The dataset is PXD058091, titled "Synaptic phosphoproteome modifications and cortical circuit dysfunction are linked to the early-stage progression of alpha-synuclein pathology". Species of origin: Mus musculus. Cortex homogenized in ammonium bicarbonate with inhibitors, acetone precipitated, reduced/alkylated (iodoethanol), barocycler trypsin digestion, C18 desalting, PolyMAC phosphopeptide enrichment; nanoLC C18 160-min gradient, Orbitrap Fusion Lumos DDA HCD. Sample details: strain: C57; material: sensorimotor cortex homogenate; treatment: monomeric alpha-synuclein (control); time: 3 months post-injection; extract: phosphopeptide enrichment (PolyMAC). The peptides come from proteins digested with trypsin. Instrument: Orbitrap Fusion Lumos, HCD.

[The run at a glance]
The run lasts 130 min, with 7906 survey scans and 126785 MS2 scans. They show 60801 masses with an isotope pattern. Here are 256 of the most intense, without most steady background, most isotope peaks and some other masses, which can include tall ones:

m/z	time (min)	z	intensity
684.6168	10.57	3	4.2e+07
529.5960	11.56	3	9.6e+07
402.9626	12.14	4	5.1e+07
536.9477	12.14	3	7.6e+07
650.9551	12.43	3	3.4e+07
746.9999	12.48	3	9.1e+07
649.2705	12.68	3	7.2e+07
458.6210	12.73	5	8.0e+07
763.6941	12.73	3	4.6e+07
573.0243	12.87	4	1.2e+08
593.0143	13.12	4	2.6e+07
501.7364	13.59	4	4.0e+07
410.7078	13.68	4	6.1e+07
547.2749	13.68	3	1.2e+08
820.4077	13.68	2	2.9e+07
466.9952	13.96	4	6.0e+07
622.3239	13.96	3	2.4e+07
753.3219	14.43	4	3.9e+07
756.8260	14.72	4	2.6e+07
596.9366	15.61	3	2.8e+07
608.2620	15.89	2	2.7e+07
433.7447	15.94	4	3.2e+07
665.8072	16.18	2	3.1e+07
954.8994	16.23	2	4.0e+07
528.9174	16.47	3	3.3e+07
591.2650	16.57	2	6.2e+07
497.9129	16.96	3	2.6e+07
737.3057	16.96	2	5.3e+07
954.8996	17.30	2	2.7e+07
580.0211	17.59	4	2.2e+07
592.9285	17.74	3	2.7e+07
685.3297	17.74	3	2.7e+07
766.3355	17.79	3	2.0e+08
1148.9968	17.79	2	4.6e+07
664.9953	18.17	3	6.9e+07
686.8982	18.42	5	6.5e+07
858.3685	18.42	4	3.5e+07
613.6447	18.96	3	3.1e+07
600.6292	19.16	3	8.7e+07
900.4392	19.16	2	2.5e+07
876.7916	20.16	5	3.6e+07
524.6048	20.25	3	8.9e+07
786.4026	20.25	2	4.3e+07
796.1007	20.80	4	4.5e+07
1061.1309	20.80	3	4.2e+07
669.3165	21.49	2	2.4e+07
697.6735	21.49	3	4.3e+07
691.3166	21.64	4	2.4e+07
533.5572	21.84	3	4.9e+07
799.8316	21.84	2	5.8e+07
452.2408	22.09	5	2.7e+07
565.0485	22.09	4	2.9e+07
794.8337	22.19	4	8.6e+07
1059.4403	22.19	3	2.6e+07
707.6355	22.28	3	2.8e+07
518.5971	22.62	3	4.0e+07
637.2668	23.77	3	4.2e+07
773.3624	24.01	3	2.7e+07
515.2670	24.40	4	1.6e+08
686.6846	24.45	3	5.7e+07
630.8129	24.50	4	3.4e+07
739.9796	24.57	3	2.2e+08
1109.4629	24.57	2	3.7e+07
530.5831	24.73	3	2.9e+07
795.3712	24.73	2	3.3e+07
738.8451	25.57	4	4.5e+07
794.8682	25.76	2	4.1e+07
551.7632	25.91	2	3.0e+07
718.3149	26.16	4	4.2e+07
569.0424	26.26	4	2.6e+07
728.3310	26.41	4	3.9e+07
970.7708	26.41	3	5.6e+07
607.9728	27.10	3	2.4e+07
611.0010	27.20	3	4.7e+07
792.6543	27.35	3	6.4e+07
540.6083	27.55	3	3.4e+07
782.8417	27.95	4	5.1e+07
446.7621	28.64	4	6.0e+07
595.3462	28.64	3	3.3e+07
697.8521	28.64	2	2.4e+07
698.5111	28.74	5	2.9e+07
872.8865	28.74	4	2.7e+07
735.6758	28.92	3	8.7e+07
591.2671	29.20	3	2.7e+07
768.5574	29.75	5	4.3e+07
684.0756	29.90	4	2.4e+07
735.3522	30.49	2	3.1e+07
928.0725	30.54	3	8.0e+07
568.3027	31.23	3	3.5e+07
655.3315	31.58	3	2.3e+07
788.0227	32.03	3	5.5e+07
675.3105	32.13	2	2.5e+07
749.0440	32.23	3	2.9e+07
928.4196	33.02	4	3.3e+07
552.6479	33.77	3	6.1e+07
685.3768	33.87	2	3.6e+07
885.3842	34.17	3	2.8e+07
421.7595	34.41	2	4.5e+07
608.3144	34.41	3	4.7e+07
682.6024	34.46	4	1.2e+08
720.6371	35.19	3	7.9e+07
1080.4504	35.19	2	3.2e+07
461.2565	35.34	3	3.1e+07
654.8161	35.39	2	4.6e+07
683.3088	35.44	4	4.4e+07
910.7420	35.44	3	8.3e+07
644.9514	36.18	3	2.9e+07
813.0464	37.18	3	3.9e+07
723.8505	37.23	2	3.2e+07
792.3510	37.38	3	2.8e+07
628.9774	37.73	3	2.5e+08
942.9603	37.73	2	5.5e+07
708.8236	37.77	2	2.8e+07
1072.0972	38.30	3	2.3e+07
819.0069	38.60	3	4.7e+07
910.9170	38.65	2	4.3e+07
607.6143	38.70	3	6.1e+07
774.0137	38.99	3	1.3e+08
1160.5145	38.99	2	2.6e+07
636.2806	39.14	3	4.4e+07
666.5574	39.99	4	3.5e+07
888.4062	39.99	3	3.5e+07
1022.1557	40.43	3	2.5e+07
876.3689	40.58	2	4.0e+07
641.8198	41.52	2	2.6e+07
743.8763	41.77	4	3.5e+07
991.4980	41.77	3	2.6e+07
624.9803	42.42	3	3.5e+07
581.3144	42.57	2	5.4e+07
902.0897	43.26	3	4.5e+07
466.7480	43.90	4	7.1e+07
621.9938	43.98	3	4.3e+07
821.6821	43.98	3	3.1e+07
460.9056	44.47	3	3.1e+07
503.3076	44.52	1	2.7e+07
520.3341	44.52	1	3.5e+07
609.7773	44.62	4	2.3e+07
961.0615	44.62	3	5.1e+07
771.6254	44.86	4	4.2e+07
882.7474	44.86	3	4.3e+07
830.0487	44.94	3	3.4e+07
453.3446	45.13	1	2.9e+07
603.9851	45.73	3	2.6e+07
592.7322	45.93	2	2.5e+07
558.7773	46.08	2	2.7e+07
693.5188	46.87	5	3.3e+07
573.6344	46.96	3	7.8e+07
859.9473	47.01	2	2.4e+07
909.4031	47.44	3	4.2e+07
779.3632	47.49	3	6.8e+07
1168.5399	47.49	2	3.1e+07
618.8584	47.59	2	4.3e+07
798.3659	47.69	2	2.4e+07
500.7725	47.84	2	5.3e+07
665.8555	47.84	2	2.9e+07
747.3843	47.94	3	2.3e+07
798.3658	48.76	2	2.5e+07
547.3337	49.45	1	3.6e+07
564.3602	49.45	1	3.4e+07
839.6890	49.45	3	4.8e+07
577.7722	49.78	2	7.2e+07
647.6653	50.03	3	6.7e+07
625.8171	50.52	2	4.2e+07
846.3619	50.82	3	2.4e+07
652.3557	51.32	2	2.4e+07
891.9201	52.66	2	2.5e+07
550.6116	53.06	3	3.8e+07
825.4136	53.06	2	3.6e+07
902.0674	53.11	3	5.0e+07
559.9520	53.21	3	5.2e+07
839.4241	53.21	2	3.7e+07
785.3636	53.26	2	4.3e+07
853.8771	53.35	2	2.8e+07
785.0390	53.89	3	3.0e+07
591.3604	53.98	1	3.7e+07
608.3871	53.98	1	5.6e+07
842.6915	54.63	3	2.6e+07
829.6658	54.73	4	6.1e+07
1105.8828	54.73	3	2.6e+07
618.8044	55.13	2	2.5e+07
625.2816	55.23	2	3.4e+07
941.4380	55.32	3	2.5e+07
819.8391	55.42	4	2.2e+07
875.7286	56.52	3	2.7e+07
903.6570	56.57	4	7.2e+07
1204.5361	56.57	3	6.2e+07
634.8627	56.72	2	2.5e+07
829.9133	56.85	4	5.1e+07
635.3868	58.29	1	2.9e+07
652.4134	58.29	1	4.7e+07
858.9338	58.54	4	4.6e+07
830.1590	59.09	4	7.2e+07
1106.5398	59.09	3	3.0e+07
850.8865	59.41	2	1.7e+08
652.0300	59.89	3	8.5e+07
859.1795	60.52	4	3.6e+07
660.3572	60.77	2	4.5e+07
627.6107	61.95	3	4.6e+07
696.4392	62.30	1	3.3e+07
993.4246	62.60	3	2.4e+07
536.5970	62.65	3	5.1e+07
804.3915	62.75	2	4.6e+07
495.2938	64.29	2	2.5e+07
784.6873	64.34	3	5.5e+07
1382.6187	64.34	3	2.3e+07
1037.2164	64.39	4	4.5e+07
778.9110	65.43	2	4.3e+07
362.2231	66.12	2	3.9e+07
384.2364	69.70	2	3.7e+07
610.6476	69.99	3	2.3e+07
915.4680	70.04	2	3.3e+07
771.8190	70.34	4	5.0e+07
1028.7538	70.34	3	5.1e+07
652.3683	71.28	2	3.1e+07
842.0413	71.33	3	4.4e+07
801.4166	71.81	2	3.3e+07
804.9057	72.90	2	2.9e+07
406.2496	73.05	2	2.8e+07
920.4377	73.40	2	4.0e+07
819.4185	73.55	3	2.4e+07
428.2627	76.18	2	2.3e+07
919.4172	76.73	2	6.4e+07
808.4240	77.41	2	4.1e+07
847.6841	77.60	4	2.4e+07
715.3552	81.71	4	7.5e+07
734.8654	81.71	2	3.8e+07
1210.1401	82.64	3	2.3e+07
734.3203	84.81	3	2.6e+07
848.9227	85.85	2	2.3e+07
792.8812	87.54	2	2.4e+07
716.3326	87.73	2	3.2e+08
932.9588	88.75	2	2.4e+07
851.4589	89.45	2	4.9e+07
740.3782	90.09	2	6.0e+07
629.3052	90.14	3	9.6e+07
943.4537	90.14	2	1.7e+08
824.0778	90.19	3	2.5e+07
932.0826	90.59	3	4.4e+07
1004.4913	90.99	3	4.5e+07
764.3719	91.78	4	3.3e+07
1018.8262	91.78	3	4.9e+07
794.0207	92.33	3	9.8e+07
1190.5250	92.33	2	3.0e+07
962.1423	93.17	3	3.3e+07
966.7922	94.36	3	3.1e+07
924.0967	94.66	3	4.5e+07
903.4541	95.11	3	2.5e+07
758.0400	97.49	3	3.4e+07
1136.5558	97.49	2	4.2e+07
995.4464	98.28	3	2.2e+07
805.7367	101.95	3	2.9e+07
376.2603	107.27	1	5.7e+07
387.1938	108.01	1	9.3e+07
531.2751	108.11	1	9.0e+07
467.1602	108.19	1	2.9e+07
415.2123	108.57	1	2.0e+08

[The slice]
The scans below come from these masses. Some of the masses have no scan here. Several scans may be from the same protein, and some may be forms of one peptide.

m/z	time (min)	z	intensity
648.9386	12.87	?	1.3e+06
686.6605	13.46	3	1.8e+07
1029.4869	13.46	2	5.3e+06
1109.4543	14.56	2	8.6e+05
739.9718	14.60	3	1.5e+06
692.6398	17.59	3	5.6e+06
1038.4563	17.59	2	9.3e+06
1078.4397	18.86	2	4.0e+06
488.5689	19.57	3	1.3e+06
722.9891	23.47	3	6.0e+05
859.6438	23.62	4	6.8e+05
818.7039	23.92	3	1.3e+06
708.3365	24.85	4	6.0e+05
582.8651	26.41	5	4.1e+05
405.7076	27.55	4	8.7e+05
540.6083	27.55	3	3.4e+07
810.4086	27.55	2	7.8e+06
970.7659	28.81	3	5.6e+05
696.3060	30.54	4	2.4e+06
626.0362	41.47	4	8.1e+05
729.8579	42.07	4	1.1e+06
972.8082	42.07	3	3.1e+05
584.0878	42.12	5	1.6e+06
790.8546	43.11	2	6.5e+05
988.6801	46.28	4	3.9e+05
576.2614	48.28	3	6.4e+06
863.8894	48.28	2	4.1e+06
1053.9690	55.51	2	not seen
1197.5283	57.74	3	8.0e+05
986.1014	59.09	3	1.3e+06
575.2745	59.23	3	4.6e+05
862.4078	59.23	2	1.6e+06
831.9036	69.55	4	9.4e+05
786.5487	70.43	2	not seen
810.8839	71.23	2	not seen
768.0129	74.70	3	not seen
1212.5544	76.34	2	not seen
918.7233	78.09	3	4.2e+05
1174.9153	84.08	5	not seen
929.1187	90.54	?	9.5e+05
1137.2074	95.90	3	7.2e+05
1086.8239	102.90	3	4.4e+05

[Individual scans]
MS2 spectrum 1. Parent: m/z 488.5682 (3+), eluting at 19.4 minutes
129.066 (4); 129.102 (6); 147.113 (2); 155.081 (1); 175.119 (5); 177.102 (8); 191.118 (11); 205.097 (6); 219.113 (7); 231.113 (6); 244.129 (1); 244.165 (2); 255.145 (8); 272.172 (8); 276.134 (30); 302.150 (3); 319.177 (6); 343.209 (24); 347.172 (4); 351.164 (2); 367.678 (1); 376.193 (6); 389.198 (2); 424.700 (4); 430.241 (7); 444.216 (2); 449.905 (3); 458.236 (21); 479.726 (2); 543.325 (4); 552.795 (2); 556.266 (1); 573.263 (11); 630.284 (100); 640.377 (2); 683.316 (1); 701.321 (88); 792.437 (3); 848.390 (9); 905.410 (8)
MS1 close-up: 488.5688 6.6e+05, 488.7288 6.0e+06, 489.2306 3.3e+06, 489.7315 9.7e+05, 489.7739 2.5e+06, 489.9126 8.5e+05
Peak identities:
175.119	y1
272.172	y2
430.241	y4
543.325	y5
640.377	y6
244.129	b2
556.266	b5
255.145	y2-NH3
Interpretation: KDPSQTS(ph)PLGTPR (leaning); or KDPSQT(ph)SPLGTPR (doubtful)
From: Pleckstrin homology domain-containing family A member 6 (Plekha6, Q7TQG1)

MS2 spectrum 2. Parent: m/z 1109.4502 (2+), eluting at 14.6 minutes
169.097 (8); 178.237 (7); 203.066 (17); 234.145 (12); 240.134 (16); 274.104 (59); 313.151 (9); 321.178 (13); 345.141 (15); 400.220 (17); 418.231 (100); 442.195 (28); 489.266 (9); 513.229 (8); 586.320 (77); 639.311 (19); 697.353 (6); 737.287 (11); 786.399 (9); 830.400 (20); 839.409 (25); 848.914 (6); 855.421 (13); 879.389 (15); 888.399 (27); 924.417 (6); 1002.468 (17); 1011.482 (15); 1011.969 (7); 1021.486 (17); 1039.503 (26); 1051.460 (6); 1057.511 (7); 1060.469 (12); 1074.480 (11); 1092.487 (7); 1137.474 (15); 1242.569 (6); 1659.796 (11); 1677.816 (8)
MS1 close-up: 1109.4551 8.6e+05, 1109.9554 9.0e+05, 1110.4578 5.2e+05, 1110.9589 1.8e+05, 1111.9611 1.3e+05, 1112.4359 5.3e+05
Peak identities:
234.145	y2
321.178	y3
418.231	y4
489.266	y5
586.320	y6
786.399	y8
1137.474	y11
203.066	b2
274.104	b3
345.141	b4
442.195	b5
513.229	b6
400.220	y4-H2O
697.353	y7-H2O
855.421	y9-H3PO4
1039.503	y11-H3PO4
888.399	y18-H3PO4^2+
1060.469	parent-H3PO4^2+
169.097	AP internal
240.134	AAP internal
Interpretation: SDAAPAAS(ph)DSKPSS(ph)AEPAPSSK (tentative); or SDAAPAASDS(ph)KPSS(ph)AEPAPSSK (doubtful); or SDAAPAAS(ph)DSKPS(ph)SAEPAPSSK (doubtful); or SDAAPAASDS(ph)KPS(ph)SAEPAPSSK (doubtful)
From: Brain acid soluble protein 1 (Basp1, Q91XV3)

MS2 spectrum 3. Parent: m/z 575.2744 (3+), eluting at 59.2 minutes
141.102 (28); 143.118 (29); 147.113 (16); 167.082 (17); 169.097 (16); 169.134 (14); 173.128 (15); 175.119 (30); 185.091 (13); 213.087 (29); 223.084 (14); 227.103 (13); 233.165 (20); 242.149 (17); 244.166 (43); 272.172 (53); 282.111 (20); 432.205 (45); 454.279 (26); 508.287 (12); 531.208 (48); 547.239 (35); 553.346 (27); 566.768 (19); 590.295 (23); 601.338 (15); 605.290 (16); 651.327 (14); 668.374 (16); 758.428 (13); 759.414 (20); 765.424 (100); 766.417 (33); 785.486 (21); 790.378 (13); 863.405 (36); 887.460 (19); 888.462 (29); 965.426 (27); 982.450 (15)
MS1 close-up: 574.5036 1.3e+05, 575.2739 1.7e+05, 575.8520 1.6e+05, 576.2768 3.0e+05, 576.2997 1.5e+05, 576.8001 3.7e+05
Peak identities:
175.119	y1
272.172	y2
651.327	y5
863.405	y7
432.205	y7^2+
242.149	b2
605.290	b5
790.378	b7
454.279	y4-H3PO4
553.346	y5-H3PO4
668.374	y6-H3PO4
765.424	y7-H3PO4
Interpretation: LQESFQGAPDVIS(ph)PR (confident)
From: Tripartite motif-containing protein 46 (Trim46, Q7TNM2)

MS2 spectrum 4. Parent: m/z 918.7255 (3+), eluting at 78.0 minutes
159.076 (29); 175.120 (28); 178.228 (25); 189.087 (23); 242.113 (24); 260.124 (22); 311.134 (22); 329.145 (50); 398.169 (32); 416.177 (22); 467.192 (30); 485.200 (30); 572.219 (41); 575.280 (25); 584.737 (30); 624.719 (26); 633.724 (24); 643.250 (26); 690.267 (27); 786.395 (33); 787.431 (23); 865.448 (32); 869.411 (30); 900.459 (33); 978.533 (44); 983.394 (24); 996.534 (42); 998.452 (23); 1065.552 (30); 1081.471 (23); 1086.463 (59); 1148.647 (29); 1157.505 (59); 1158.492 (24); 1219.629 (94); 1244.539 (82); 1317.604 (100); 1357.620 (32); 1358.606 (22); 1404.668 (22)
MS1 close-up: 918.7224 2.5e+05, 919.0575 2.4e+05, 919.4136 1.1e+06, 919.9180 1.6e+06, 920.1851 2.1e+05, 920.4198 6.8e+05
Peak identities:
175.120	y1
575.280	y5
869.411	y7
1086.463	y9
1157.505	y10
1244.539	y11
1357.620	y12
633.724	b12-H2O^2+
690.267	b13-H2O^2+
189.087	a2
467.192	FFGD internal
Interpretation: ESDRS(ph)HSGSSSSLLSAGC(cam)FFGDEVR (doubtful); or ES(ph)DRSHSGSSSSLLSAGC(cam)FFGDEVR (doubtful); or ESDRSHS(ph)GSSSSLLSAGC(cam)FFGDEVR (doubtful); or ESDRSHSGSSSS(ph)LLSAGC(cam)FFGDEVR (doubtful)
From: Tectonin beta-propeller repeat-containing protein 1 (Tecpr1, Q80VP0), if the peptide is right

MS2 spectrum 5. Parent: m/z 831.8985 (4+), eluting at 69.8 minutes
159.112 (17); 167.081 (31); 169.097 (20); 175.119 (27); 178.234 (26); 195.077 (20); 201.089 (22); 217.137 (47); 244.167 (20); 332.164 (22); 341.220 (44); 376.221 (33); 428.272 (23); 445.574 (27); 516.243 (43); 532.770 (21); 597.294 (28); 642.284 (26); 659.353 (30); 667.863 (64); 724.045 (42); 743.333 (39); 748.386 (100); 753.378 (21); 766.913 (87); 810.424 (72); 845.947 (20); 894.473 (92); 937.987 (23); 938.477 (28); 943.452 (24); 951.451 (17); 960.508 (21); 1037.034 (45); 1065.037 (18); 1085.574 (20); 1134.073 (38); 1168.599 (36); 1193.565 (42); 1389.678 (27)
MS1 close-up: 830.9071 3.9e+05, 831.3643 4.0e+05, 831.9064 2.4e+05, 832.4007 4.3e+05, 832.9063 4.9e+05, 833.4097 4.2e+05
Peak identities:
175.119	y1
428.272	y3
667.863	y12^2+
445.574	y12^3+
766.913	y14^2+
810.424	y15^2+
845.947	y16^2+
894.473	y17^2+
937.987	y18^2+
659.353	y19^3+
1037.034	y20^2+
1085.574	y21^2+
724.045	y21^3+
332.164	b3
1168.599	y23-H3PO4^2+
217.137	a2
169.097	PA internal
Interpretation: MLSVQC(cam)ATPS(ph)PPTSPASPTPPVNPLSSDRPR (fairly confident); or MLSVQC(cam)AT(ph)PSPPTSPASPTPPVNPLSSDRPR (doubtful)
From: Pleckstrin homology domain-containing family A member 6 (Plekha6, Q7TQG1)

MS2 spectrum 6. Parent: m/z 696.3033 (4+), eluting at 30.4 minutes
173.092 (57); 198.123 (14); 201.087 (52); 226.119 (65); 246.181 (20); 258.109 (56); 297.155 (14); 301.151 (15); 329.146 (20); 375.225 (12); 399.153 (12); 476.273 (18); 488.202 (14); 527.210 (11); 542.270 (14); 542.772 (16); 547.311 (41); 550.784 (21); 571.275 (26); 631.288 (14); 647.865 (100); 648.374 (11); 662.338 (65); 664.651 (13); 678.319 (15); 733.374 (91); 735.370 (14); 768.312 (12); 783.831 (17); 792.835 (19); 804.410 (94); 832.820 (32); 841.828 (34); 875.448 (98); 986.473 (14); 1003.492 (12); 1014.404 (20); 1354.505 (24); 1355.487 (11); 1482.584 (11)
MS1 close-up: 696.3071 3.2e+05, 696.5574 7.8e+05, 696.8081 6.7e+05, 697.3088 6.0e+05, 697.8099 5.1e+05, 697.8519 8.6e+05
Peak identities:
246.181	y2
375.225	y3
476.273	y4
547.311	y5
662.338	y6
733.374	y7
804.410	y8
875.448	y9
550.784	y11^2+
201.087	b2
258.109	b3
329.146	b4
841.828	b16^2+
986.473	y10-NH3
542.270	y11-NH3^2+
1014.404	b11-H3PO4
792.835	b16-H3PO4^2+
832.820	b16-H2O^2+
173.092	a2
301.151	a4
198.123	PQ-CO internal
226.119	PQ internal
297.155	PQA internal
571.275	PKESE internal
542.772	y11-NH3^2+ isotope
Interpretation: AEGAGTEEEGT(ph)PKESEPQAAADATEVK (leaning); or AEGAGT(ph)EEEGTPKESEPQAAADATEVK (doubtful); or AEGAGTEEEGTPKES(ph)EPQAAADATEVK (doubtful)
From: Brain acid soluble protein 1 (Basp1, Q91XV3)

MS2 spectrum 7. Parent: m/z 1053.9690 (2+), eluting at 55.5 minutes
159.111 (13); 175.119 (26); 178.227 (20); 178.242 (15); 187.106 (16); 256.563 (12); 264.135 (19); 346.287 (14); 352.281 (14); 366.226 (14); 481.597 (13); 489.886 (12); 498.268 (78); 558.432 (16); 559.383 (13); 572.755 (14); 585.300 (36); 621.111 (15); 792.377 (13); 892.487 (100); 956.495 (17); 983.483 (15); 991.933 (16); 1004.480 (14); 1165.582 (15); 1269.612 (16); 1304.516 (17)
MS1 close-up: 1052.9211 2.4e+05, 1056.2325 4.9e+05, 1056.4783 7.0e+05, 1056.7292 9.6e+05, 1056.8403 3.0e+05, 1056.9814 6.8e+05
Peak identities:
175.119	y1
498.268	y4
585.300	y5
892.487	y8
1165.582	y11
187.106	b2
159.111	a2
Interpretation: SVLSGDDS(ph)TGSEPPLSPPER (doubtful); or SVLS(ph)GDDSTGSEPPLSPPER (doubtful); or SVLSGDDST(ph)GSEPPLSPPER (doubtful)
From: Voltage-gated potassium channel KCNC2 (Kcnc2, Q14B80)

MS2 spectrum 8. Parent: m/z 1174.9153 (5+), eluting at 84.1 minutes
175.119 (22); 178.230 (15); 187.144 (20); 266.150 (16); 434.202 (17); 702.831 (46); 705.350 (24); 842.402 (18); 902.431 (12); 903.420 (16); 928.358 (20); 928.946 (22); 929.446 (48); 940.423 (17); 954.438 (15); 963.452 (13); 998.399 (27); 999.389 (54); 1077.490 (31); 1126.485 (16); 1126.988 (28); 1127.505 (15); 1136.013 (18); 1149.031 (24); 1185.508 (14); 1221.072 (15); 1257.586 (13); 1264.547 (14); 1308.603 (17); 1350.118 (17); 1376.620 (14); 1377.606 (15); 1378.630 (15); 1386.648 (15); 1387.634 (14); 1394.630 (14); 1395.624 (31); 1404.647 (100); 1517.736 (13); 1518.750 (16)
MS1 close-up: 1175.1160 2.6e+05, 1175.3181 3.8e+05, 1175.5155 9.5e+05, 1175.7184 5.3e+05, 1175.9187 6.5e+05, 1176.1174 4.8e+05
Peak identities: -
Interpretation: no confident match

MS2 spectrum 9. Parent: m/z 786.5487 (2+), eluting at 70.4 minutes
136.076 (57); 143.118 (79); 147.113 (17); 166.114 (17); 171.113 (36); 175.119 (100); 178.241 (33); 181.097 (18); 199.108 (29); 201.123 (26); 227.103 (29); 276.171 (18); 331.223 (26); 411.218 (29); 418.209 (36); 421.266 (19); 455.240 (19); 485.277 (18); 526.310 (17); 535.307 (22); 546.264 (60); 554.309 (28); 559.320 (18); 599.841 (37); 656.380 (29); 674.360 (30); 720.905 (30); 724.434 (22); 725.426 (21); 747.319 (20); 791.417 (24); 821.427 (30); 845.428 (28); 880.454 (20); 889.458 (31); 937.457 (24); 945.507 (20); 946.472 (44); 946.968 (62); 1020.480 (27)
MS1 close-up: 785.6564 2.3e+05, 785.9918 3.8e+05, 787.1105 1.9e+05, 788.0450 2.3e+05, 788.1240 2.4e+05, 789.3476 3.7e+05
Peak identities: -
Interpretation: unknown

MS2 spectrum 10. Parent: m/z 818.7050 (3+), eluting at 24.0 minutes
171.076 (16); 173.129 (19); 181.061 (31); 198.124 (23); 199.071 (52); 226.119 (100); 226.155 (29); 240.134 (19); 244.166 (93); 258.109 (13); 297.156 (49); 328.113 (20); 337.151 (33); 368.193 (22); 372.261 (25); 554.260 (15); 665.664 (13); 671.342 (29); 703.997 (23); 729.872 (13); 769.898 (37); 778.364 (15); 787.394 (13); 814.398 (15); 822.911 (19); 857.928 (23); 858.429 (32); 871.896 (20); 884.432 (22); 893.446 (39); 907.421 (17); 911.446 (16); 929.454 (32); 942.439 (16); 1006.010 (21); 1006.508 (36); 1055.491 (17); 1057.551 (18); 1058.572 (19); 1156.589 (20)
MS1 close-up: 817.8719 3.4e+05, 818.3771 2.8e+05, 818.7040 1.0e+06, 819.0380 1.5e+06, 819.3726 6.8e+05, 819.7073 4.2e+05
Peak identities:
244.166	y2
372.261	y3
778.364	y13^2+
942.439	y17^2+
226.155	y2-H2O
929.454	y8-H3PO4
1057.551	y9-H3PO4
857.928	y16-H3PO4^2+
893.446	y17-H3PO4^2+
1006.010	y19-H3PO4^2+
199.071	b2-H2O
328.113	b3-H2O
258.109	AAD internal
297.156	PQA internal
368.193	PQAA internal
554.260	PQAAAD internal
858.429	y16-H3PO4^2+ isotope
1006.508	y19-H3PO4^2+ isotope
Interpretation: ESEPQAAADATEVKES(ph)TEEKPK (tentative); or ESEPQAAADATEVKEST(ph)EEKPK (doubtful)
From: Brain acid soluble protein 1 (Basp1, Q91XV3)

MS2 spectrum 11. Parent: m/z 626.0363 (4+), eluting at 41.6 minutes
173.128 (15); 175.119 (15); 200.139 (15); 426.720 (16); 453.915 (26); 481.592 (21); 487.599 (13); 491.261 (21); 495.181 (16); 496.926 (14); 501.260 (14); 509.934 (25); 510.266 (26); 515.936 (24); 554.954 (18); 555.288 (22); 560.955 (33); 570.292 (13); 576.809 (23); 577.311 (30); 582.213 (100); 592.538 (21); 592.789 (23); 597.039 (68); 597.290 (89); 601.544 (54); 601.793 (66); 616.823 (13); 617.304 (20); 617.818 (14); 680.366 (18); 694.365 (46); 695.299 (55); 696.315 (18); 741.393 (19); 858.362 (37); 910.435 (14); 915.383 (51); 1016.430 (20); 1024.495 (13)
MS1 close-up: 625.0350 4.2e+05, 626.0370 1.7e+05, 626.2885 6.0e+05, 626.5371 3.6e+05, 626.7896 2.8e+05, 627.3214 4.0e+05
Peak identities:
175.119	y1
495.181	y3
582.213	y4
695.299	y5
858.362	y6
915.383	y7
1016.430	y8
601.793	b10-H2O^2+
694.365	b13-H3PO4^2+
601.544	parent-H3PO4^4+
Interpretation: EGNVRVS(ph)RELAGHTGYLSC(cam)C(cam)R (fairly confident)
From: Guanine nucleotide-binding protein G(I)/G(S)/G(T) subunit beta-1 (Gnb1, P62874)

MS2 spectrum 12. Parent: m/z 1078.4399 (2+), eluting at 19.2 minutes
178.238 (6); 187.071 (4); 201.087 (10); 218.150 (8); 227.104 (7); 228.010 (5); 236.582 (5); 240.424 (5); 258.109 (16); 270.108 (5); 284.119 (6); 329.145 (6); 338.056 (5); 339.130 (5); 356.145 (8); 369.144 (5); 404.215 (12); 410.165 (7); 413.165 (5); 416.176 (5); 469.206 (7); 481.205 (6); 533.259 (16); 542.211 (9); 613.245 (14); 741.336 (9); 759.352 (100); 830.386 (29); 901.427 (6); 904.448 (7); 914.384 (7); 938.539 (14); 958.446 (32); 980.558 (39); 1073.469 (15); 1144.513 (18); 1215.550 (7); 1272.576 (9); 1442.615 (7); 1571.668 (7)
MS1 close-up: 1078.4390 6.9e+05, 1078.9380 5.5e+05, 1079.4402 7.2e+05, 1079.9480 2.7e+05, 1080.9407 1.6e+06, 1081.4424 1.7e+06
Peak identities:
218.150	y2
404.215	y4
533.259	y5
759.352	y7
830.386	y8
901.427	y9
958.446	y10
1073.469	y11
1144.513	y12
1215.550	y13
1272.576	y14
914.384	y19^2+
258.109	b3
329.145	b4
416.176	b5
741.336	y7-H2O
1571.668	y17-H3PO4
469.206	b6-H2O
187.071	GE internal
201.087	EA internal
227.104	PE internal
356.145	PEE internal
413.165	PEEG internal
542.211	PEEGE internal
613.245	PEEGEA internal
Interpretation: AGEASAES(ph)TGAADGAAPEEGEAK (leaning); or AGEASAEST(ph)GAADGAAPEEGEAK (doubtful)
From: Brain acid soluble protein 1 (Basp1, Q91XV3)

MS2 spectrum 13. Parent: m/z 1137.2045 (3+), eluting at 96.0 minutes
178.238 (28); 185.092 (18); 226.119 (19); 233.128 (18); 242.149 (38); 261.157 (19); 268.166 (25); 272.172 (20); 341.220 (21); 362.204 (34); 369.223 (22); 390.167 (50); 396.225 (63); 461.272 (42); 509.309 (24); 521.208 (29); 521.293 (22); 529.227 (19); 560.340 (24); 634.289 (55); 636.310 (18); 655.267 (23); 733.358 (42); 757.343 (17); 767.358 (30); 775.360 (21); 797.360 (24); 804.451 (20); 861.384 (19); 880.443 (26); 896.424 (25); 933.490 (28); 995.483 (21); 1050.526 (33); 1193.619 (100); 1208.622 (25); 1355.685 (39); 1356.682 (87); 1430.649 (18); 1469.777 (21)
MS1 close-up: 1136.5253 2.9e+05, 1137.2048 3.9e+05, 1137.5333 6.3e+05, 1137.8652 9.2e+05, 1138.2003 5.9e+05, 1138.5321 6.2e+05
Peak identities:
261.157	y2
362.204	y3
461.272	y4
560.340	y5
804.451	y7
933.490	y8
1193.619	y10
1356.682	y11
1469.777	y12
242.149	b2
775.360	b7-H3PO4
268.166	PGL internal
390.167	PYE internal
396.225	PGLQ internal
509.309	PGLQI internal
521.208	PYEM internal
529.227	PSGSEA internal
634.289	PYEML internal
733.358	PYEMLV internal
Interpretation: LQSTEFS(ph)PSGSEAGSPGLQIYPYEMLVVTNK (tentative); or LQSTEFSPSGSEAGS(ph)PGLQIYPYEMLVVTNK (doubtful); or LQS(ph)TEFSPSGSEAGSPGLQIYPYEMLVVTNK (doubtful); or LQST(ph)EFSPSGSEAGSPGLQIYPYEMLVVTNK (doubtful)
From: a variant or close relative of Dematin (Dmtn, Q9WV69), if the peptide is right

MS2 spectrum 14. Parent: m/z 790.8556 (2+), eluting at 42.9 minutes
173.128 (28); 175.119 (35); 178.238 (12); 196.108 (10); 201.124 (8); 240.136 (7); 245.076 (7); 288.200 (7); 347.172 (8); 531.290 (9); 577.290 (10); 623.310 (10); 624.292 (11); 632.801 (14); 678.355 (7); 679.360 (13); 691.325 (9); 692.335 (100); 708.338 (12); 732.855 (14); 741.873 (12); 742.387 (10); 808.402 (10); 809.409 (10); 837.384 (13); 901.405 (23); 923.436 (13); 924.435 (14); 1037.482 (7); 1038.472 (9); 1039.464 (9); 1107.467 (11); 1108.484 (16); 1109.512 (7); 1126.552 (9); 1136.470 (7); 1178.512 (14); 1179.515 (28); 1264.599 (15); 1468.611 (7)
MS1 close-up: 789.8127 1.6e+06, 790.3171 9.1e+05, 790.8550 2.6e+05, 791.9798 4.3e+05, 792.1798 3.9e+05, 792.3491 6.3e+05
Peak identities:
175.119	y1
347.172	y3
623.310	y5
901.405	y7
1126.552	y9
201.124	b2
1109.512	y9-NH3
173.128	a2
741.873	parent-H3PO4^2+
Interpretation: SISS(ph)PKYDYLGDR (leaning); or SIS(ph)SPKYDYLGDR (doubtful); or S(ph)ISSPKYDYLGDR (doubtful)
From: Pleckstrin homology domain-containing family A member 6 (Plekha6, Q7TQG1)

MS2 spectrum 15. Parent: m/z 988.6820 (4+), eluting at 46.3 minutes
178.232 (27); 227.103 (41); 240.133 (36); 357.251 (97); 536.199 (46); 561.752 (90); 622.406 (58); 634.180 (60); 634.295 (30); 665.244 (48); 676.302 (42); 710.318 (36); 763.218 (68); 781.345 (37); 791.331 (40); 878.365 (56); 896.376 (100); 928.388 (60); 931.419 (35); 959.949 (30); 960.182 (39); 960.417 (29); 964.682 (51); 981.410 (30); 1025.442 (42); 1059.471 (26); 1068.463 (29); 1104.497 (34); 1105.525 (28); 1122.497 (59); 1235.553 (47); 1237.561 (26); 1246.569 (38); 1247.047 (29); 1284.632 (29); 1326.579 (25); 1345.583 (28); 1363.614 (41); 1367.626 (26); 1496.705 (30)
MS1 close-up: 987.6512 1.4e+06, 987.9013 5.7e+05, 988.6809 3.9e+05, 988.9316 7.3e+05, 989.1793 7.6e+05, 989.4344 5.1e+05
Peak identities:
676.302	y7
791.331	y8
928.388	y9
1025.442	y10
1122.497	y11
561.752	y11^2+
634.295	b7
1235.553	y24-H3PO4^2+
1367.626	b14-NH3
1247.047	b24-H2O^2+
Interpretation: VPGGGEHPAQPNGWQYSS(ph)PSRPGSTAFPPHDGDSGGQR (doubtful); or VPGGGEHPAQPNGWQYS(ph)SPSRPGSTAFPPHDGDSGGQR (doubtful); or VPGGGEHPAQPNGWQY(ph)SSPSRPGSTAFPPHDGDSGGQR (doubtful); or VPGGGEHPAQPNGWQYSSPS(ph)RPGSTAFPPHDGDSGGQR (doubtful)
From: Pleckstrin homology domain-containing family A member 6 (Plekha6, Q7TQG1), if the peptide is right

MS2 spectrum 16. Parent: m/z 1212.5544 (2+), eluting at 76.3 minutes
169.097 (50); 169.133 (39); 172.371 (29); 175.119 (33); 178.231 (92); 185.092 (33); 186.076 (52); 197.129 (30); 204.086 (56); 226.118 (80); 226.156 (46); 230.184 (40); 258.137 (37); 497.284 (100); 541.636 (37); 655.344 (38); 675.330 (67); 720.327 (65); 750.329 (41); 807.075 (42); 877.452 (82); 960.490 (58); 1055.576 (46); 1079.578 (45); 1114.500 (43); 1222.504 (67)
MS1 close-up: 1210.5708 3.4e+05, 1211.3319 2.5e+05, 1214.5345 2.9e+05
Peak identities: -
Interpretation: unassigned

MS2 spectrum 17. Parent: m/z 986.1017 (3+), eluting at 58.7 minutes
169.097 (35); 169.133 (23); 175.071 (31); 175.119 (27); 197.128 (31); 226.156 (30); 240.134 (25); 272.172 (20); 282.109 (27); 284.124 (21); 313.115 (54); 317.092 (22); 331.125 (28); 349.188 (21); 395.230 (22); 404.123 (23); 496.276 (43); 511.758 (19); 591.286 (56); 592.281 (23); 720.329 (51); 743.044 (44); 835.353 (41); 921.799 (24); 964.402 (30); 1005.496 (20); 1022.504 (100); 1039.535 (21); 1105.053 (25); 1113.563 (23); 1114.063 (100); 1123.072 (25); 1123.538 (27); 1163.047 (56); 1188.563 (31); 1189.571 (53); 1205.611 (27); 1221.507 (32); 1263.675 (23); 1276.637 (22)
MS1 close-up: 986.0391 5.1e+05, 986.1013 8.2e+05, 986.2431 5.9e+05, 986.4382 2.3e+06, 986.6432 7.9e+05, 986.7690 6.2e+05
Peak identities:
175.119	y1
272.172	y2
1022.504	y10
511.758	y10^2+
175.071	b2
1188.563	y12-H3PO4
317.092	b3-H2O
404.123	b4-H2O
395.230	SLPP internal
496.276	PPSLT internal
Interpretation: SSC(cam)SLPPSLTTSTLAS(ph)PS(ph)PPSSGHSTPR (doubtful)
From: Liprin-alpha-3 (Ppfia3, P60469), if the peptide is right

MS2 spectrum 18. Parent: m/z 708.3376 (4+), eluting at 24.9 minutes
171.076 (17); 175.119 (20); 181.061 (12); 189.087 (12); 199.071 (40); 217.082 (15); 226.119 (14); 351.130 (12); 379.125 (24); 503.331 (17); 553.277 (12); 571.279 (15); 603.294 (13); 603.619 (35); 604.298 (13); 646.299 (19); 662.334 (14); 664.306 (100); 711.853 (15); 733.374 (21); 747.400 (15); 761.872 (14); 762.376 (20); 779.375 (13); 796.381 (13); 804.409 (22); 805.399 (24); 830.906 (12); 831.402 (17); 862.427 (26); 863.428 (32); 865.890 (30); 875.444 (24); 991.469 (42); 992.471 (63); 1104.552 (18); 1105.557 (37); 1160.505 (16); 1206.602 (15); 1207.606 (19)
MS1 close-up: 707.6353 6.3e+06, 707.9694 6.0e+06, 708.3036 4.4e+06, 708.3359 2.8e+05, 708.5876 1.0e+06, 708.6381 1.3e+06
Peak identities:
662.334	y6
733.374	y7
804.409	y8
875.444	y9
1160.505	b12
865.890	b17^2+
Interpretation: KAEGAGTEEEGTPKESEPQAAADATEVK (tentative)
From: Brain acid soluble protein 1 (Basp1, Q91XV3), if the peptide is right

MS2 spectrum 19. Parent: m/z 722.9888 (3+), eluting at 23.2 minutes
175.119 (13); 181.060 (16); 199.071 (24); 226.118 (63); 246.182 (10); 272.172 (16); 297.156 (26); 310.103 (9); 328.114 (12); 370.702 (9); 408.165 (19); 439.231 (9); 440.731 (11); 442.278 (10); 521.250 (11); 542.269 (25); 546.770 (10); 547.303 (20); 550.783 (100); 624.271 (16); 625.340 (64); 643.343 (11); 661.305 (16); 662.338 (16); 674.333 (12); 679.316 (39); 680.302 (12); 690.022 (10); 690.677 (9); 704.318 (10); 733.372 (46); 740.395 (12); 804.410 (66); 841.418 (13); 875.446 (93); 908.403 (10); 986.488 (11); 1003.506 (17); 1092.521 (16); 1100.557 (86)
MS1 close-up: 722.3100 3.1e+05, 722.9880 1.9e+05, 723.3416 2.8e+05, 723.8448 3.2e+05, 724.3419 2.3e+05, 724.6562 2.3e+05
Peak identities:
246.182	y2
547.303	y5
662.338	y6
733.372	y7
804.410	y8
875.446	y9
1003.506	y10
1100.557	y11
550.783	y11^2+
986.488	y10-NH3
542.269	y11-NH3^2+
704.318	b14-H3PO4^2+
226.118	PQ internal
297.156	PQA internal
439.231	PQAAA internal
Interpretation: EEGT(ph)PKESEPQAAADATEVK (leaning); or EEGTPKES(ph)EPQAAADATEVK (doubtful)
From: Brain acid soluble protein 1 (Basp1, Q91XV3)

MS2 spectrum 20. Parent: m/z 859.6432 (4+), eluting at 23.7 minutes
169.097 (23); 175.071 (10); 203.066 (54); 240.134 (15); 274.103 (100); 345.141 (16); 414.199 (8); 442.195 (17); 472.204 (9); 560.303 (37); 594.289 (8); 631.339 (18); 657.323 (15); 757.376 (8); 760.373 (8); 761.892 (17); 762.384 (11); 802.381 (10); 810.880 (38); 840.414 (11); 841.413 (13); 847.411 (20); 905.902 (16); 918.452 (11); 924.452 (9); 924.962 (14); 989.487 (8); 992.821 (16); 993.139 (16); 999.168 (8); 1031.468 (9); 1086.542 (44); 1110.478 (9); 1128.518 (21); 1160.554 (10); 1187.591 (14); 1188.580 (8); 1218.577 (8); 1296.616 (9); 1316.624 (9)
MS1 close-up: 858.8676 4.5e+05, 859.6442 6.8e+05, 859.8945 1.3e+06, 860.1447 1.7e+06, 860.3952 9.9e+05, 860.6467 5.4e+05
Peak identities:
560.303	y6
631.339	y7
847.411	y9
918.452	y10
989.487	y11
1086.542	y12
1187.591	y13
1316.624	y14
203.066	b2
274.103	b3
345.141	b4
442.195	b5
757.376	y16-H3PO4^2+
175.071	a2
414.199	a5
169.097	AP internal
240.134	AAP internal
472.204	PSSAE internal
Interpretation: SDAAPAASDSKPSSAEPAPSS(ph)KETPAASEAPSSAAK (doubtful); or SDAAPAASDSKPSSAEPAPS(ph)SKETPAASEAPSSAAK (doubtful); or SDAAPAASDSKPSS(ph)AEPAPSSKETPAASEAPSSAAK (doubtful); or SDAAPAAS(ph)DSKPSSAEPAPSSKETPAASEAPSSAAK (doubtful)
From: Brain acid soluble protein 1 (Basp1, Q91XV3), if the peptide is right

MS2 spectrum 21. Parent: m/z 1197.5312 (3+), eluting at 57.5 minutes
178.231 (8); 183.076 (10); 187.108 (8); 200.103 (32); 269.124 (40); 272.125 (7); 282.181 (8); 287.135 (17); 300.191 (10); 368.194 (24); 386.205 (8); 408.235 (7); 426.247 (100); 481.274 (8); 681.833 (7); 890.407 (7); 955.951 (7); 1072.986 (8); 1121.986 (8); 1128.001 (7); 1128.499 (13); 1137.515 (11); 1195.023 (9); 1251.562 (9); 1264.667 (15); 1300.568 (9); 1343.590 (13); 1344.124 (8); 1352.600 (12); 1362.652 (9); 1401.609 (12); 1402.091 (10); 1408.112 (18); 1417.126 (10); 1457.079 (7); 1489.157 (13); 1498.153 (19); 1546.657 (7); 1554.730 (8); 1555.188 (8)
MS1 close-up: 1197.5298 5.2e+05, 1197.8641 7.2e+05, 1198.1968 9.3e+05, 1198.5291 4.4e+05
Peak identities:
426.247	y4
890.407	y8
1362.652	y13
681.833	y13^2+
1546.657	y28^2+
200.103	b2
287.135	b3
386.205	b4
408.235	y4-H2O
1264.667	y13-H3PO4
183.076	b2-NH3
269.124	b3-H2O
368.194	b4-H2O
481.274	b5-H2O
187.108	SV internal
282.181	SVL-H2O internal
300.191	SVL internal
Interpretation: AQSVLYQSDLDESESC(cam)TAEDGATSRPLSS(ph)PPGR (tentative); or AQSVLYQSDLDESESC(cam)TAEDGATSRPLS(ph)SPPGR (doubtful)
From: Adhesion G protein-coupled receptor L1 (Adgrl1, Q80TR1), if the peptide is right

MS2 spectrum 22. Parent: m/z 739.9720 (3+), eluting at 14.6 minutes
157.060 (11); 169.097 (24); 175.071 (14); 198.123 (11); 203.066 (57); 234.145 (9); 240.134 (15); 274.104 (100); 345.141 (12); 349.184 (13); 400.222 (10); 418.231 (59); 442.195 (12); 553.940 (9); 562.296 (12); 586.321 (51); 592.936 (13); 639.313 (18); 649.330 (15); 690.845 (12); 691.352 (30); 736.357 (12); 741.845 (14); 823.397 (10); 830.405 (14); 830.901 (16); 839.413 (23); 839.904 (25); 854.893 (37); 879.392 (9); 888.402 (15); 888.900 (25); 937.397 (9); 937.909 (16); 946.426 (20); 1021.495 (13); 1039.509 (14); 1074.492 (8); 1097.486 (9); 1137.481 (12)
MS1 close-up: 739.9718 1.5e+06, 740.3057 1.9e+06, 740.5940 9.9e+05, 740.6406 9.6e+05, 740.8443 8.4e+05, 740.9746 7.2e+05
Peak identities:
234.145	y2
418.231	y4
586.321	y6
1137.481	y11
937.397	y18^2+
203.066	b2
274.104	b3
345.141	b4
442.195	b5
400.222	y4-H2O
349.184	y7-H2O^2+
1039.509	y11-H3PO4
888.402	y18-H3PO4^2+
175.071	a2
169.097	AP internal
240.134	AAP internal
888.900	y18-H3PO4^2+ isotope
Interpretation: SDAAPAASDS(ph)KPSS(ph)AEPAPSSK (doubtful); or SDAAPAAS(ph)DSKPSS(ph)AEPAPSSK (doubtful); or SDAAPAASDS(ph)KPS(ph)SAEPAPSSK (doubtful); or SDAAPAAS(ph)DSKPS(ph)SAEPAPSSK (doubtful)
From: Brain acid soluble protein 1 (Basp1, Q91XV3)

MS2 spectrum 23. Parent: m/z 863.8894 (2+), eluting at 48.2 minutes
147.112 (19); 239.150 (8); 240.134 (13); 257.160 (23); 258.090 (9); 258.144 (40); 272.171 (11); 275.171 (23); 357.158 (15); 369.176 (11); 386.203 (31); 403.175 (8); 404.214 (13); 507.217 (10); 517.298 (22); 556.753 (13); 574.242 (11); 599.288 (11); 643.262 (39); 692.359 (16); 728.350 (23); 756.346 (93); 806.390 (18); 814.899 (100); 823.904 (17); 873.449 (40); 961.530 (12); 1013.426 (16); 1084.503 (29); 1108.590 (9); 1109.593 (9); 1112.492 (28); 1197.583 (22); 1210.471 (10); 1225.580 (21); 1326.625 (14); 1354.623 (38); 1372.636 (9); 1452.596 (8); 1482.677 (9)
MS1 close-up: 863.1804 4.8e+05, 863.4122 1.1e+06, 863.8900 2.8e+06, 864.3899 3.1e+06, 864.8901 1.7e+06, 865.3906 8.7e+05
Peak identities:
147.112	y1
275.171	y2
404.214	y3
517.298	y4
873.449	y7
403.175	b3
574.242	b5
1210.471	b10
1452.596	b12
257.160	y2-H2O
258.144	y2-NH3
386.203	y3-H2O
643.262	b6-H3PO4
756.346	b7-H3PO4
1013.426	b9-H3PO4
507.217	b9-H3PO4^2+
1112.492	b10-H3PO4
556.753	b10-H3PO4^2+
1225.580	b11-H3PO4
1354.623	b12-H3PO4
1482.677	b13-H3PO4
814.899	parent-H3PO4^2+
258.090	PC(cam) internal
357.158	PC(cam)V internal
599.288	PC(cam)VLE internal
Interpretation: MDRGNS(ph)LPC(cam)VLEQK (confident)
From: Dematin (Dmtn, Q9WV69)

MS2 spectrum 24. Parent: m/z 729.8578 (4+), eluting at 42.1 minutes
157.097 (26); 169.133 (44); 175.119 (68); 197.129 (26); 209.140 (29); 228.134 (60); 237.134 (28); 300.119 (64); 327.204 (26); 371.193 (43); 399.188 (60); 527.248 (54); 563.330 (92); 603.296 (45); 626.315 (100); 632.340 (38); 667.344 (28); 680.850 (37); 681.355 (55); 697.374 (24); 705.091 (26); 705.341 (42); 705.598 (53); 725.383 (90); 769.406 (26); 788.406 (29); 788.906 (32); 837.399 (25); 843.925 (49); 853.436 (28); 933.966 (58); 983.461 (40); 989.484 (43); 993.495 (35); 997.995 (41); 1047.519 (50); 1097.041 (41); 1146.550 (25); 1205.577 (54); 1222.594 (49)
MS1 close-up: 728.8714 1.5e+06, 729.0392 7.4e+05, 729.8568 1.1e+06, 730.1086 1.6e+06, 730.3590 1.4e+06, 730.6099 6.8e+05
Peak identities:
175.119	y1
563.330	y4
837.399	y13^2+
705.091	y23^4+
197.129	b2
399.188	b4
626.315	b6
725.383	b7
769.406	y6-H3PO4
993.495	y8-H3PO4
1205.577	y10-H3PO4
603.296	y10-H3PO4^2+
667.344	y11-H3PO4^2+
788.406	y13-H3PO4^2+
933.966	y15-H3PO4^2+
997.995	y16-H3PO4^2+
169.133	a2
371.193	a4
228.134	VQ internal
300.119	PSD internal
327.204	VQV internal
527.248	PSDVQ internal
705.341	y23^4+ isotope
705.598	y23^4+ 2nd isotope
788.906	y13-H3PO4^2+ isotope
Interpretation: VPSDVQVVQYQELKPDHSHS(ph)PYKR (fairly confident); or VPSDVQVVQYQELKPDHS(ph)HSPYKR (doubtful)
From: Multiple C2 and transmembrane domain-containing protein 1 (Mctp1, E9PV86)

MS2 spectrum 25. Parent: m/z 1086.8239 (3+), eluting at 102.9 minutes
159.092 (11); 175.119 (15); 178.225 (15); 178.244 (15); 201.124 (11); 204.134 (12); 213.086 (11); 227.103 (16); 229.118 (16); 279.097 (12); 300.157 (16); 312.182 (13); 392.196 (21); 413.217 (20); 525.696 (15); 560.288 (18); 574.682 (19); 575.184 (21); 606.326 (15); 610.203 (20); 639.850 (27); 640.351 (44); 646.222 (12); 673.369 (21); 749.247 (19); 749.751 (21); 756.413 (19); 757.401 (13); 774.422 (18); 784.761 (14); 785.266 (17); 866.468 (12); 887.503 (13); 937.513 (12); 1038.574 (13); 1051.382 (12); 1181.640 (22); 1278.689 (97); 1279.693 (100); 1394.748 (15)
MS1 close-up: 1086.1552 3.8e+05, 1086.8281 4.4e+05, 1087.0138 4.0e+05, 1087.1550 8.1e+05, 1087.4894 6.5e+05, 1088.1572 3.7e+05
Peak identities:
204.134	y2
392.196	y4
606.326	y6
937.513	y9
1181.640	y11
1278.689	y12
639.850	y12^2+
279.097	b2
749.247	b14^2+
784.761	b15^2+
300.157	AVE internal
413.217	PPFA internal
560.288	PPFAF internal
673.369	PPFAFL internal
749.751	b14^2+ isotope
785.266	b15^2+ isotope
1279.693	y12 isotope
Interpretation: YDPDSGHDS(ph)GAEDAAVEALPPFAFLTIGMGK (tentative); or YDPDS(ph)GHDSGAEDAAVEALPPFAFLTIGMGK (tentative)
From: Tripartite motif-containing protein 46 (Trim46, Q7TNM2)

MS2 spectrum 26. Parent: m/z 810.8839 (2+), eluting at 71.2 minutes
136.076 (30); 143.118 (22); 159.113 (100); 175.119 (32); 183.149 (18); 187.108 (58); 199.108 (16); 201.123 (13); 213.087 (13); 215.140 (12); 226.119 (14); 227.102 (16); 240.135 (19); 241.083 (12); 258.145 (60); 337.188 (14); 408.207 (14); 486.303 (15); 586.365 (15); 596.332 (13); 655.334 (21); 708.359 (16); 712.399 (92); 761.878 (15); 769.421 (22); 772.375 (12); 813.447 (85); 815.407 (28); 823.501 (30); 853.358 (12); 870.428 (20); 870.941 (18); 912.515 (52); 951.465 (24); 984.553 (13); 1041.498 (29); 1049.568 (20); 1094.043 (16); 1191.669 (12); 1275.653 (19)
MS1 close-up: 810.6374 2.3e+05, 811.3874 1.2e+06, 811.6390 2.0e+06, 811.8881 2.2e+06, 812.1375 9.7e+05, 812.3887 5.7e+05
Peak identities: -
Interpretation: unassigned

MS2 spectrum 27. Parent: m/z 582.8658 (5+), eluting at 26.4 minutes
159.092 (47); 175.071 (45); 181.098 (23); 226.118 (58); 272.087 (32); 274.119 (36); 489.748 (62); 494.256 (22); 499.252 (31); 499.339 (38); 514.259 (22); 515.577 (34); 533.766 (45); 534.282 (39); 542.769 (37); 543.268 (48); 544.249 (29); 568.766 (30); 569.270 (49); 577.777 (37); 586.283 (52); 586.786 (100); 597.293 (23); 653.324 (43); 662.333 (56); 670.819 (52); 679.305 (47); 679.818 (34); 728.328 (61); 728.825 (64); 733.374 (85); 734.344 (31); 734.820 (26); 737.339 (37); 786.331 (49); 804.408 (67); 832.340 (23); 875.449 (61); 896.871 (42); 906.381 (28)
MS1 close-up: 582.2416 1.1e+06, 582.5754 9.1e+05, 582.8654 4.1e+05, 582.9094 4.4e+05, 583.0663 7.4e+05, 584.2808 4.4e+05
Peak identities:
662.333	y6
733.374	y7
804.408	y8
875.449	y9
653.324	y19^3+
514.259	b6
597.293	b7-H3PO4
832.340	b16-H2O^2+
896.871	b17-H2O^2+
728.328	parent^4+
Interpretation: KAEGAGT(ph)EEEGTPKESEPQAAADATEVK (tentative); or KAEGAGTEEEGT(ph)PKESEPQAAADATEVK (doubtful); or KAEGAGTEEEGTPKES(ph)EPQAAADATEVK (doubtful)
From: Brain acid soluble protein 1 (Basp1, Q91XV3)

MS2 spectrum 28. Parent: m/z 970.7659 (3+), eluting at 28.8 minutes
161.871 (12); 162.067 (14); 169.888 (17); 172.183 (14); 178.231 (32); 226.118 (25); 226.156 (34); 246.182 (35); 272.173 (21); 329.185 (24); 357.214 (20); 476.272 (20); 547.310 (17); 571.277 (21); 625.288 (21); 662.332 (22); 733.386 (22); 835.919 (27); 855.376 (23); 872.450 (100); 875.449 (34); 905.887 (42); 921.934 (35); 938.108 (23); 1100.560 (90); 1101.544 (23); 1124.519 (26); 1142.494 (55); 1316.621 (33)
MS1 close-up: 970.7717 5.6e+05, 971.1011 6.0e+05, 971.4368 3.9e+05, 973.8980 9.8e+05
Peak identities:
246.182	y2
476.272	y4
547.310	y5
662.332	y6
875.449	y9
1100.560	y11
1316.621	y13
835.919	y16^2+
329.185	b3
357.214	y3-H2O
1142.494	b12-H3PO4
938.108	parent-H3PO4^3+
226.118	PQ internal
226.156	PK internal
571.277	PKESE internal
Interpretation: KAEGAGTEEEGT(ph)PKESEPQAAADATEVK (tentative); or KAEGAGT(ph)EEEGTPKESEPQAAADATEVK (doubtful)
From: Brain acid soluble protein 1 (Basp1, Q91XV3)

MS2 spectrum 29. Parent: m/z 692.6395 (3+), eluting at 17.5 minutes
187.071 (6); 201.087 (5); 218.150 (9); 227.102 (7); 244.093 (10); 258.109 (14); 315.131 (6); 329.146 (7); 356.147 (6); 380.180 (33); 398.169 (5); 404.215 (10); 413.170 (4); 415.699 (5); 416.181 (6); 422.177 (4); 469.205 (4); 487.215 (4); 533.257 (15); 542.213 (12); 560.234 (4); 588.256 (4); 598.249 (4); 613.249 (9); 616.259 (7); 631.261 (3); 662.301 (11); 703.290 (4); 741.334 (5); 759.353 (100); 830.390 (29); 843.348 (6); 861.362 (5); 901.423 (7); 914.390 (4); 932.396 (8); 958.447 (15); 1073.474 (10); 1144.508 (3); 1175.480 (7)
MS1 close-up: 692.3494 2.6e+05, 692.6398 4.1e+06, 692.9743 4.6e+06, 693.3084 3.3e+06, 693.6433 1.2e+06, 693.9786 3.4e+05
Peak identities:
218.150	y2
404.215	y4
533.257	y5
662.301	y6
759.353	y7
380.180	y7^2+
830.390	y8
415.699	y8^2+
901.423	y9
958.447	y10
1073.474	y11
1144.508	y12
258.109	b3
329.146	b4
416.181	b5
487.215	b6
616.259	b7
703.290	b8
861.362	b10
932.396	b11
1175.480	b14
398.169	b5-H2O
469.205	b6-H2O
598.249	b7-H2O
843.348	b10-H2O
914.390	b11-H2O
187.071	GE internal
201.087	EA internal
227.102	PE internal
244.093	ADG internal
315.131	GAAD internal
356.147	PEE internal
413.170	PEEG internal
542.213	PEEGE internal
613.249	PEEGEA internal
Interpretation: AGEASAESTGAADGAAPEEGEAK (confident)
From: Brain acid soluble protein 1 (Basp1, Q91XV3)

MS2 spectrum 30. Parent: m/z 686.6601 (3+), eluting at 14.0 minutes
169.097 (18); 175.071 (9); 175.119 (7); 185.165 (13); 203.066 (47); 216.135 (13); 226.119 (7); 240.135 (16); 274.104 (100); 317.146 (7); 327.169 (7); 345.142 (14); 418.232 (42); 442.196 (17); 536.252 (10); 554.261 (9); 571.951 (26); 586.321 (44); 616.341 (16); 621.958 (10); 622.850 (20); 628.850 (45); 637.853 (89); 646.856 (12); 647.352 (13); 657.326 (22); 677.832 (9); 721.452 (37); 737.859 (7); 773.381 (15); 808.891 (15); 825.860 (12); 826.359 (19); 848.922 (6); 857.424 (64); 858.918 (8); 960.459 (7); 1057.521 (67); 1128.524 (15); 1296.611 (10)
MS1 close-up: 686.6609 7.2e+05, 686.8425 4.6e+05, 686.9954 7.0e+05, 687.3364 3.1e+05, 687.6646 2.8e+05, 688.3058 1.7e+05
Peak identities:
418.232	y4
586.321	y6
960.459	y10
1057.521	y11
737.859	y15^2+
773.381	y16^2+
808.891	y17^2+
857.424	y18^2+
203.066	b2
274.104	b3
345.142	b4
442.196	b5
216.135	y2-H2O
175.071	a2
317.146	a4
169.097	AP internal
240.135	AAP internal
327.169	PAAS internal
Interpretation: SDAAPAASDSKPSSAEPAPSSK (fairly confident)
From: Brain acid soluble protein 1 (Basp1, Q91XV3)

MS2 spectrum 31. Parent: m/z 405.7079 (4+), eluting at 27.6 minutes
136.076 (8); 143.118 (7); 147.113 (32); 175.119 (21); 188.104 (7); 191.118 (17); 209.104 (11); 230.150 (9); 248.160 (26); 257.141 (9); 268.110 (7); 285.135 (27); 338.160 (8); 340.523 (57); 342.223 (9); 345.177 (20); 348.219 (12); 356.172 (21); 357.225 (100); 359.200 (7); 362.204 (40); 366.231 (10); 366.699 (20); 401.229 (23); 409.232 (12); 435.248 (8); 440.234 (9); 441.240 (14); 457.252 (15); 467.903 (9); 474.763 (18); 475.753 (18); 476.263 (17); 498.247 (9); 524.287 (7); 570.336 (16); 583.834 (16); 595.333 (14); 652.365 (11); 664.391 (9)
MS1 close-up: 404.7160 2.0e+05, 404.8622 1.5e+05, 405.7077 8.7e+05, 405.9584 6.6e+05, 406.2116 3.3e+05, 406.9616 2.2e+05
Peak identities:
147.113	y1
248.160	y2
362.204	y3
467.903	y12^3+
356.172	b3
498.247	b5
441.240	b8^2+
230.150	y2-H2O
345.177	y3-NH3
583.834	y11-H3PO4^2+
652.365	y12-H3PO4^2+
338.160	b3-H2O
475.753	b9-H3PO4^2+
191.118	a2
Interpretation: AFHAALRNS(ph)PINTK (confident)
From: Actin-related protein 2/3 complex subunit 5-like protein (Arpc5l, Q9D898)

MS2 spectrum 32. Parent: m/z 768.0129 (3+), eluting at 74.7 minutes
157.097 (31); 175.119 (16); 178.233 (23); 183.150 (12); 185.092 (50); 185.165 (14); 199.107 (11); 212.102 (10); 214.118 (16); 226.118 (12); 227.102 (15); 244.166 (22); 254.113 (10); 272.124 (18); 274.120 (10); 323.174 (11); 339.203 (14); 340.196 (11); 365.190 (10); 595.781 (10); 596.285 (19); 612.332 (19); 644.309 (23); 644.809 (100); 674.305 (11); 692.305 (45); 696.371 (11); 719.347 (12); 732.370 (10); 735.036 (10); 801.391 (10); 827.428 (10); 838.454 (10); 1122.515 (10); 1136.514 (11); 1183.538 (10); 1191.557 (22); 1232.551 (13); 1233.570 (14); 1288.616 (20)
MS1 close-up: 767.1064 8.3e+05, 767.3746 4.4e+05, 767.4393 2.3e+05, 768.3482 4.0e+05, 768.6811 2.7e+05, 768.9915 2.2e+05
Peak identities:
244.166	y2
692.305	y6
185.092	b2
272.124	b3
254.113	b3-H2O
157.097	a2
340.196	PNK internal
732.370	PTFSWL internal
Interpretation: SPSPTFSWLPNKTS(ph)PPSS(ph)PK (doubtful); or SPSPTFS(ph)WLPNKTSPPSS(ph)PK (doubtful); or SPSPTFS(ph)WLPNKTS(ph)PPSSPK (doubtful)
From: Choline-phosphate cytidylyltransferase B (Pcyt1b, Q811Q9), if the peptide is right

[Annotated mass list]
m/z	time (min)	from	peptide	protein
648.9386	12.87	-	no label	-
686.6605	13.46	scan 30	SDAAPAASDSKPSSAEPAPSSK	Basp1
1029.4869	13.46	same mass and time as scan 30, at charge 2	SDAAPAASDSKPSSAEPAPSSK	Basp1
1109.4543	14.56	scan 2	SDAAPAAS(ph)DSKPSS(ph)AEPAPSSK (site uncertain)	Basp1
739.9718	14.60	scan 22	SDAAPAASDS(ph)KPSS(ph)AEPAPSSK (site uncertain)	Basp1
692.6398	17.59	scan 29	AGEASAESTGAADGAAPEEGEAK	Basp1
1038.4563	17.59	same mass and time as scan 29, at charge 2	AGEASAESTGAADGAAPEEGEAK	Basp1
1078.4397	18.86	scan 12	AGEASAES(ph)TGAADGAAPEEGEAK (site uncertain)	Basp1
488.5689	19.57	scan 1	KDPSQTS(ph)PLGTPR (site uncertain)	Plekha6
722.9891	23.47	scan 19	EEGT(ph)PKESEPQAAADATEVK (site uncertain)	Basp1
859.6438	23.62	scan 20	SDAAPAASDSKPSSAEPAPSS(ph)KETPAASEAPSSAAK (only a guess)	Basp1, if the peptide is right
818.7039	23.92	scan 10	ESEPQAAADATEVKES(ph)TEEKPK (site uncertain)	Basp1
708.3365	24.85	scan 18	KAEGAGTEEEGTPKESEPQAAADATEVK (uncertain)	Basp1, if the peptide is right
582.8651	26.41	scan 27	KAEGAGT(ph)EEEGTPKESEPQAAADATEVK (site uncertain)	Basp1
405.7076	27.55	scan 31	AFHAALRNS(ph)PINTK	Arpc5l
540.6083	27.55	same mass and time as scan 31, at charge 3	AFHAALRNS(ph)PINTK	Arpc5l
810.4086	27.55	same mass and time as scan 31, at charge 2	AFHAALRNS(ph)PINTK	Arpc5l
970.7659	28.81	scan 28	KAEGAGTEEEGT(ph)PKESEPQAAADATEVK (site uncertain)	Basp1
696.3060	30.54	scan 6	AEGAGTEEEGT(ph)PKESEPQAAADATEVK (site uncertain)	Basp1
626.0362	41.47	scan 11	EGNVRVS(ph)RELAGHTGYLSC(cam)C(cam)R	Gnb1
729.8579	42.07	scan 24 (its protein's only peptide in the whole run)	VPSDVQVVQYQELKPDHSHS(ph)PYKR (site uncertain)	Mctp1 (rests on one peptide)
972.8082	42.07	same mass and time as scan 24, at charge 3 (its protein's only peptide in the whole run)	VPSDVQVVQYQELKPDHSHS(ph)PYKR (site uncertain)	Mctp1 (rests on one peptide)
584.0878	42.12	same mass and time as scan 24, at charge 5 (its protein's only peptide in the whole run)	VPSDVQVVQYQELKPDHSHS(ph)PYKR (site uncertain)	Mctp1 (rests on one peptide)
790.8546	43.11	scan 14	SISS(ph)PKYDYLGDR (site uncertain)	Plekha6
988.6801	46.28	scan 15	VPGGGEHPAQPNGWQYSS(ph)PSRPGSTAFPPHDGDSGGQR (only a guess)	Plekha6, if the peptide is right
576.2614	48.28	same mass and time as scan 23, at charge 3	MDRGNS(ph)LPC(cam)VLEQK	Dmtn
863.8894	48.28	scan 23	MDRGNS(ph)LPC(cam)VLEQK	Dmtn
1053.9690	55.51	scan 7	SVLSGDDS(ph)TGSEPPLSPPER (site uncertain)	Kcnc2
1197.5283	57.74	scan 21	AQSVLYQSDLDESESC(cam)TAEDGATSRPLSS(ph)PPGR (uncertain)	Adgrl1, if the peptide is right
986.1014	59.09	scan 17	SSC(cam)SLPPSLTTSTLAS(ph)PS(ph)PPSSGHSTPR (only a guess)	Ppfia3, if the peptide is right
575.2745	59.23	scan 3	LQESFQGAPDVIS(ph)PR	Trim46
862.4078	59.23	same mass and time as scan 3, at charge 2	LQESFQGAPDVIS(ph)PR	Trim46
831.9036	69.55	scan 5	MLSVQC(cam)ATPS(ph)PPTSPASPTPPVNPLSSDRPR (site uncertain)	Plekha6
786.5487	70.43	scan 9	no label	-
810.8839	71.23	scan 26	no label	-
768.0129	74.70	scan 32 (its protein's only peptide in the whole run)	SPSPTFSWLPNKTS(ph)PPSS(ph)PK (only a guess)	Pcyt1b, if the peptide is right (rests on one peptide)
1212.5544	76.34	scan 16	no label	-
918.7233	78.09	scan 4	ESDRS(ph)HSGSSSSLLSAGC(cam)FFGDEVR (only a guess)	Tecpr1, if the peptide is right
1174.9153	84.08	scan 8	no label	-
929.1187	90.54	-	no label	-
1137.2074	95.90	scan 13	LQSTEFS(ph)PSGSEAGSPGLQIYPYEMLVVTNK (only a guess)	a variant or close relative of Dmtn, if the peptide is right
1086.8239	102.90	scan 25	YDPDSGHDS(ph)GAEDAAVEALPPFAFLTIGMGK (site uncertain)	Trim46

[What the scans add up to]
- Scans 1, 5 and 14: 3 peptides of Pleckstrin homology domain-containing family A member 6 (Plekha6, Q7TQG1). These scans cover residues 503-515, 858-870 and 1133-1163 of its 1173 residues. Scan 15 may belong here too.
- Scans 2, 6, 10, 12, 19, 22, 27, 28, 29 and 30: 6 peptides of Brain acid soluble protein 1 (Basp1, Q91XV3). These scans cover residues 25-60, 124-146 and 160-181 of its 226 residues. Scans 18 and 20 may belong here too.
- Scans 3 and 25: 2 peptides of Tripartite motif-containing protein 46 (Trim46, Q7TNM2). These scans cover residues 615-660 of its 759 residues.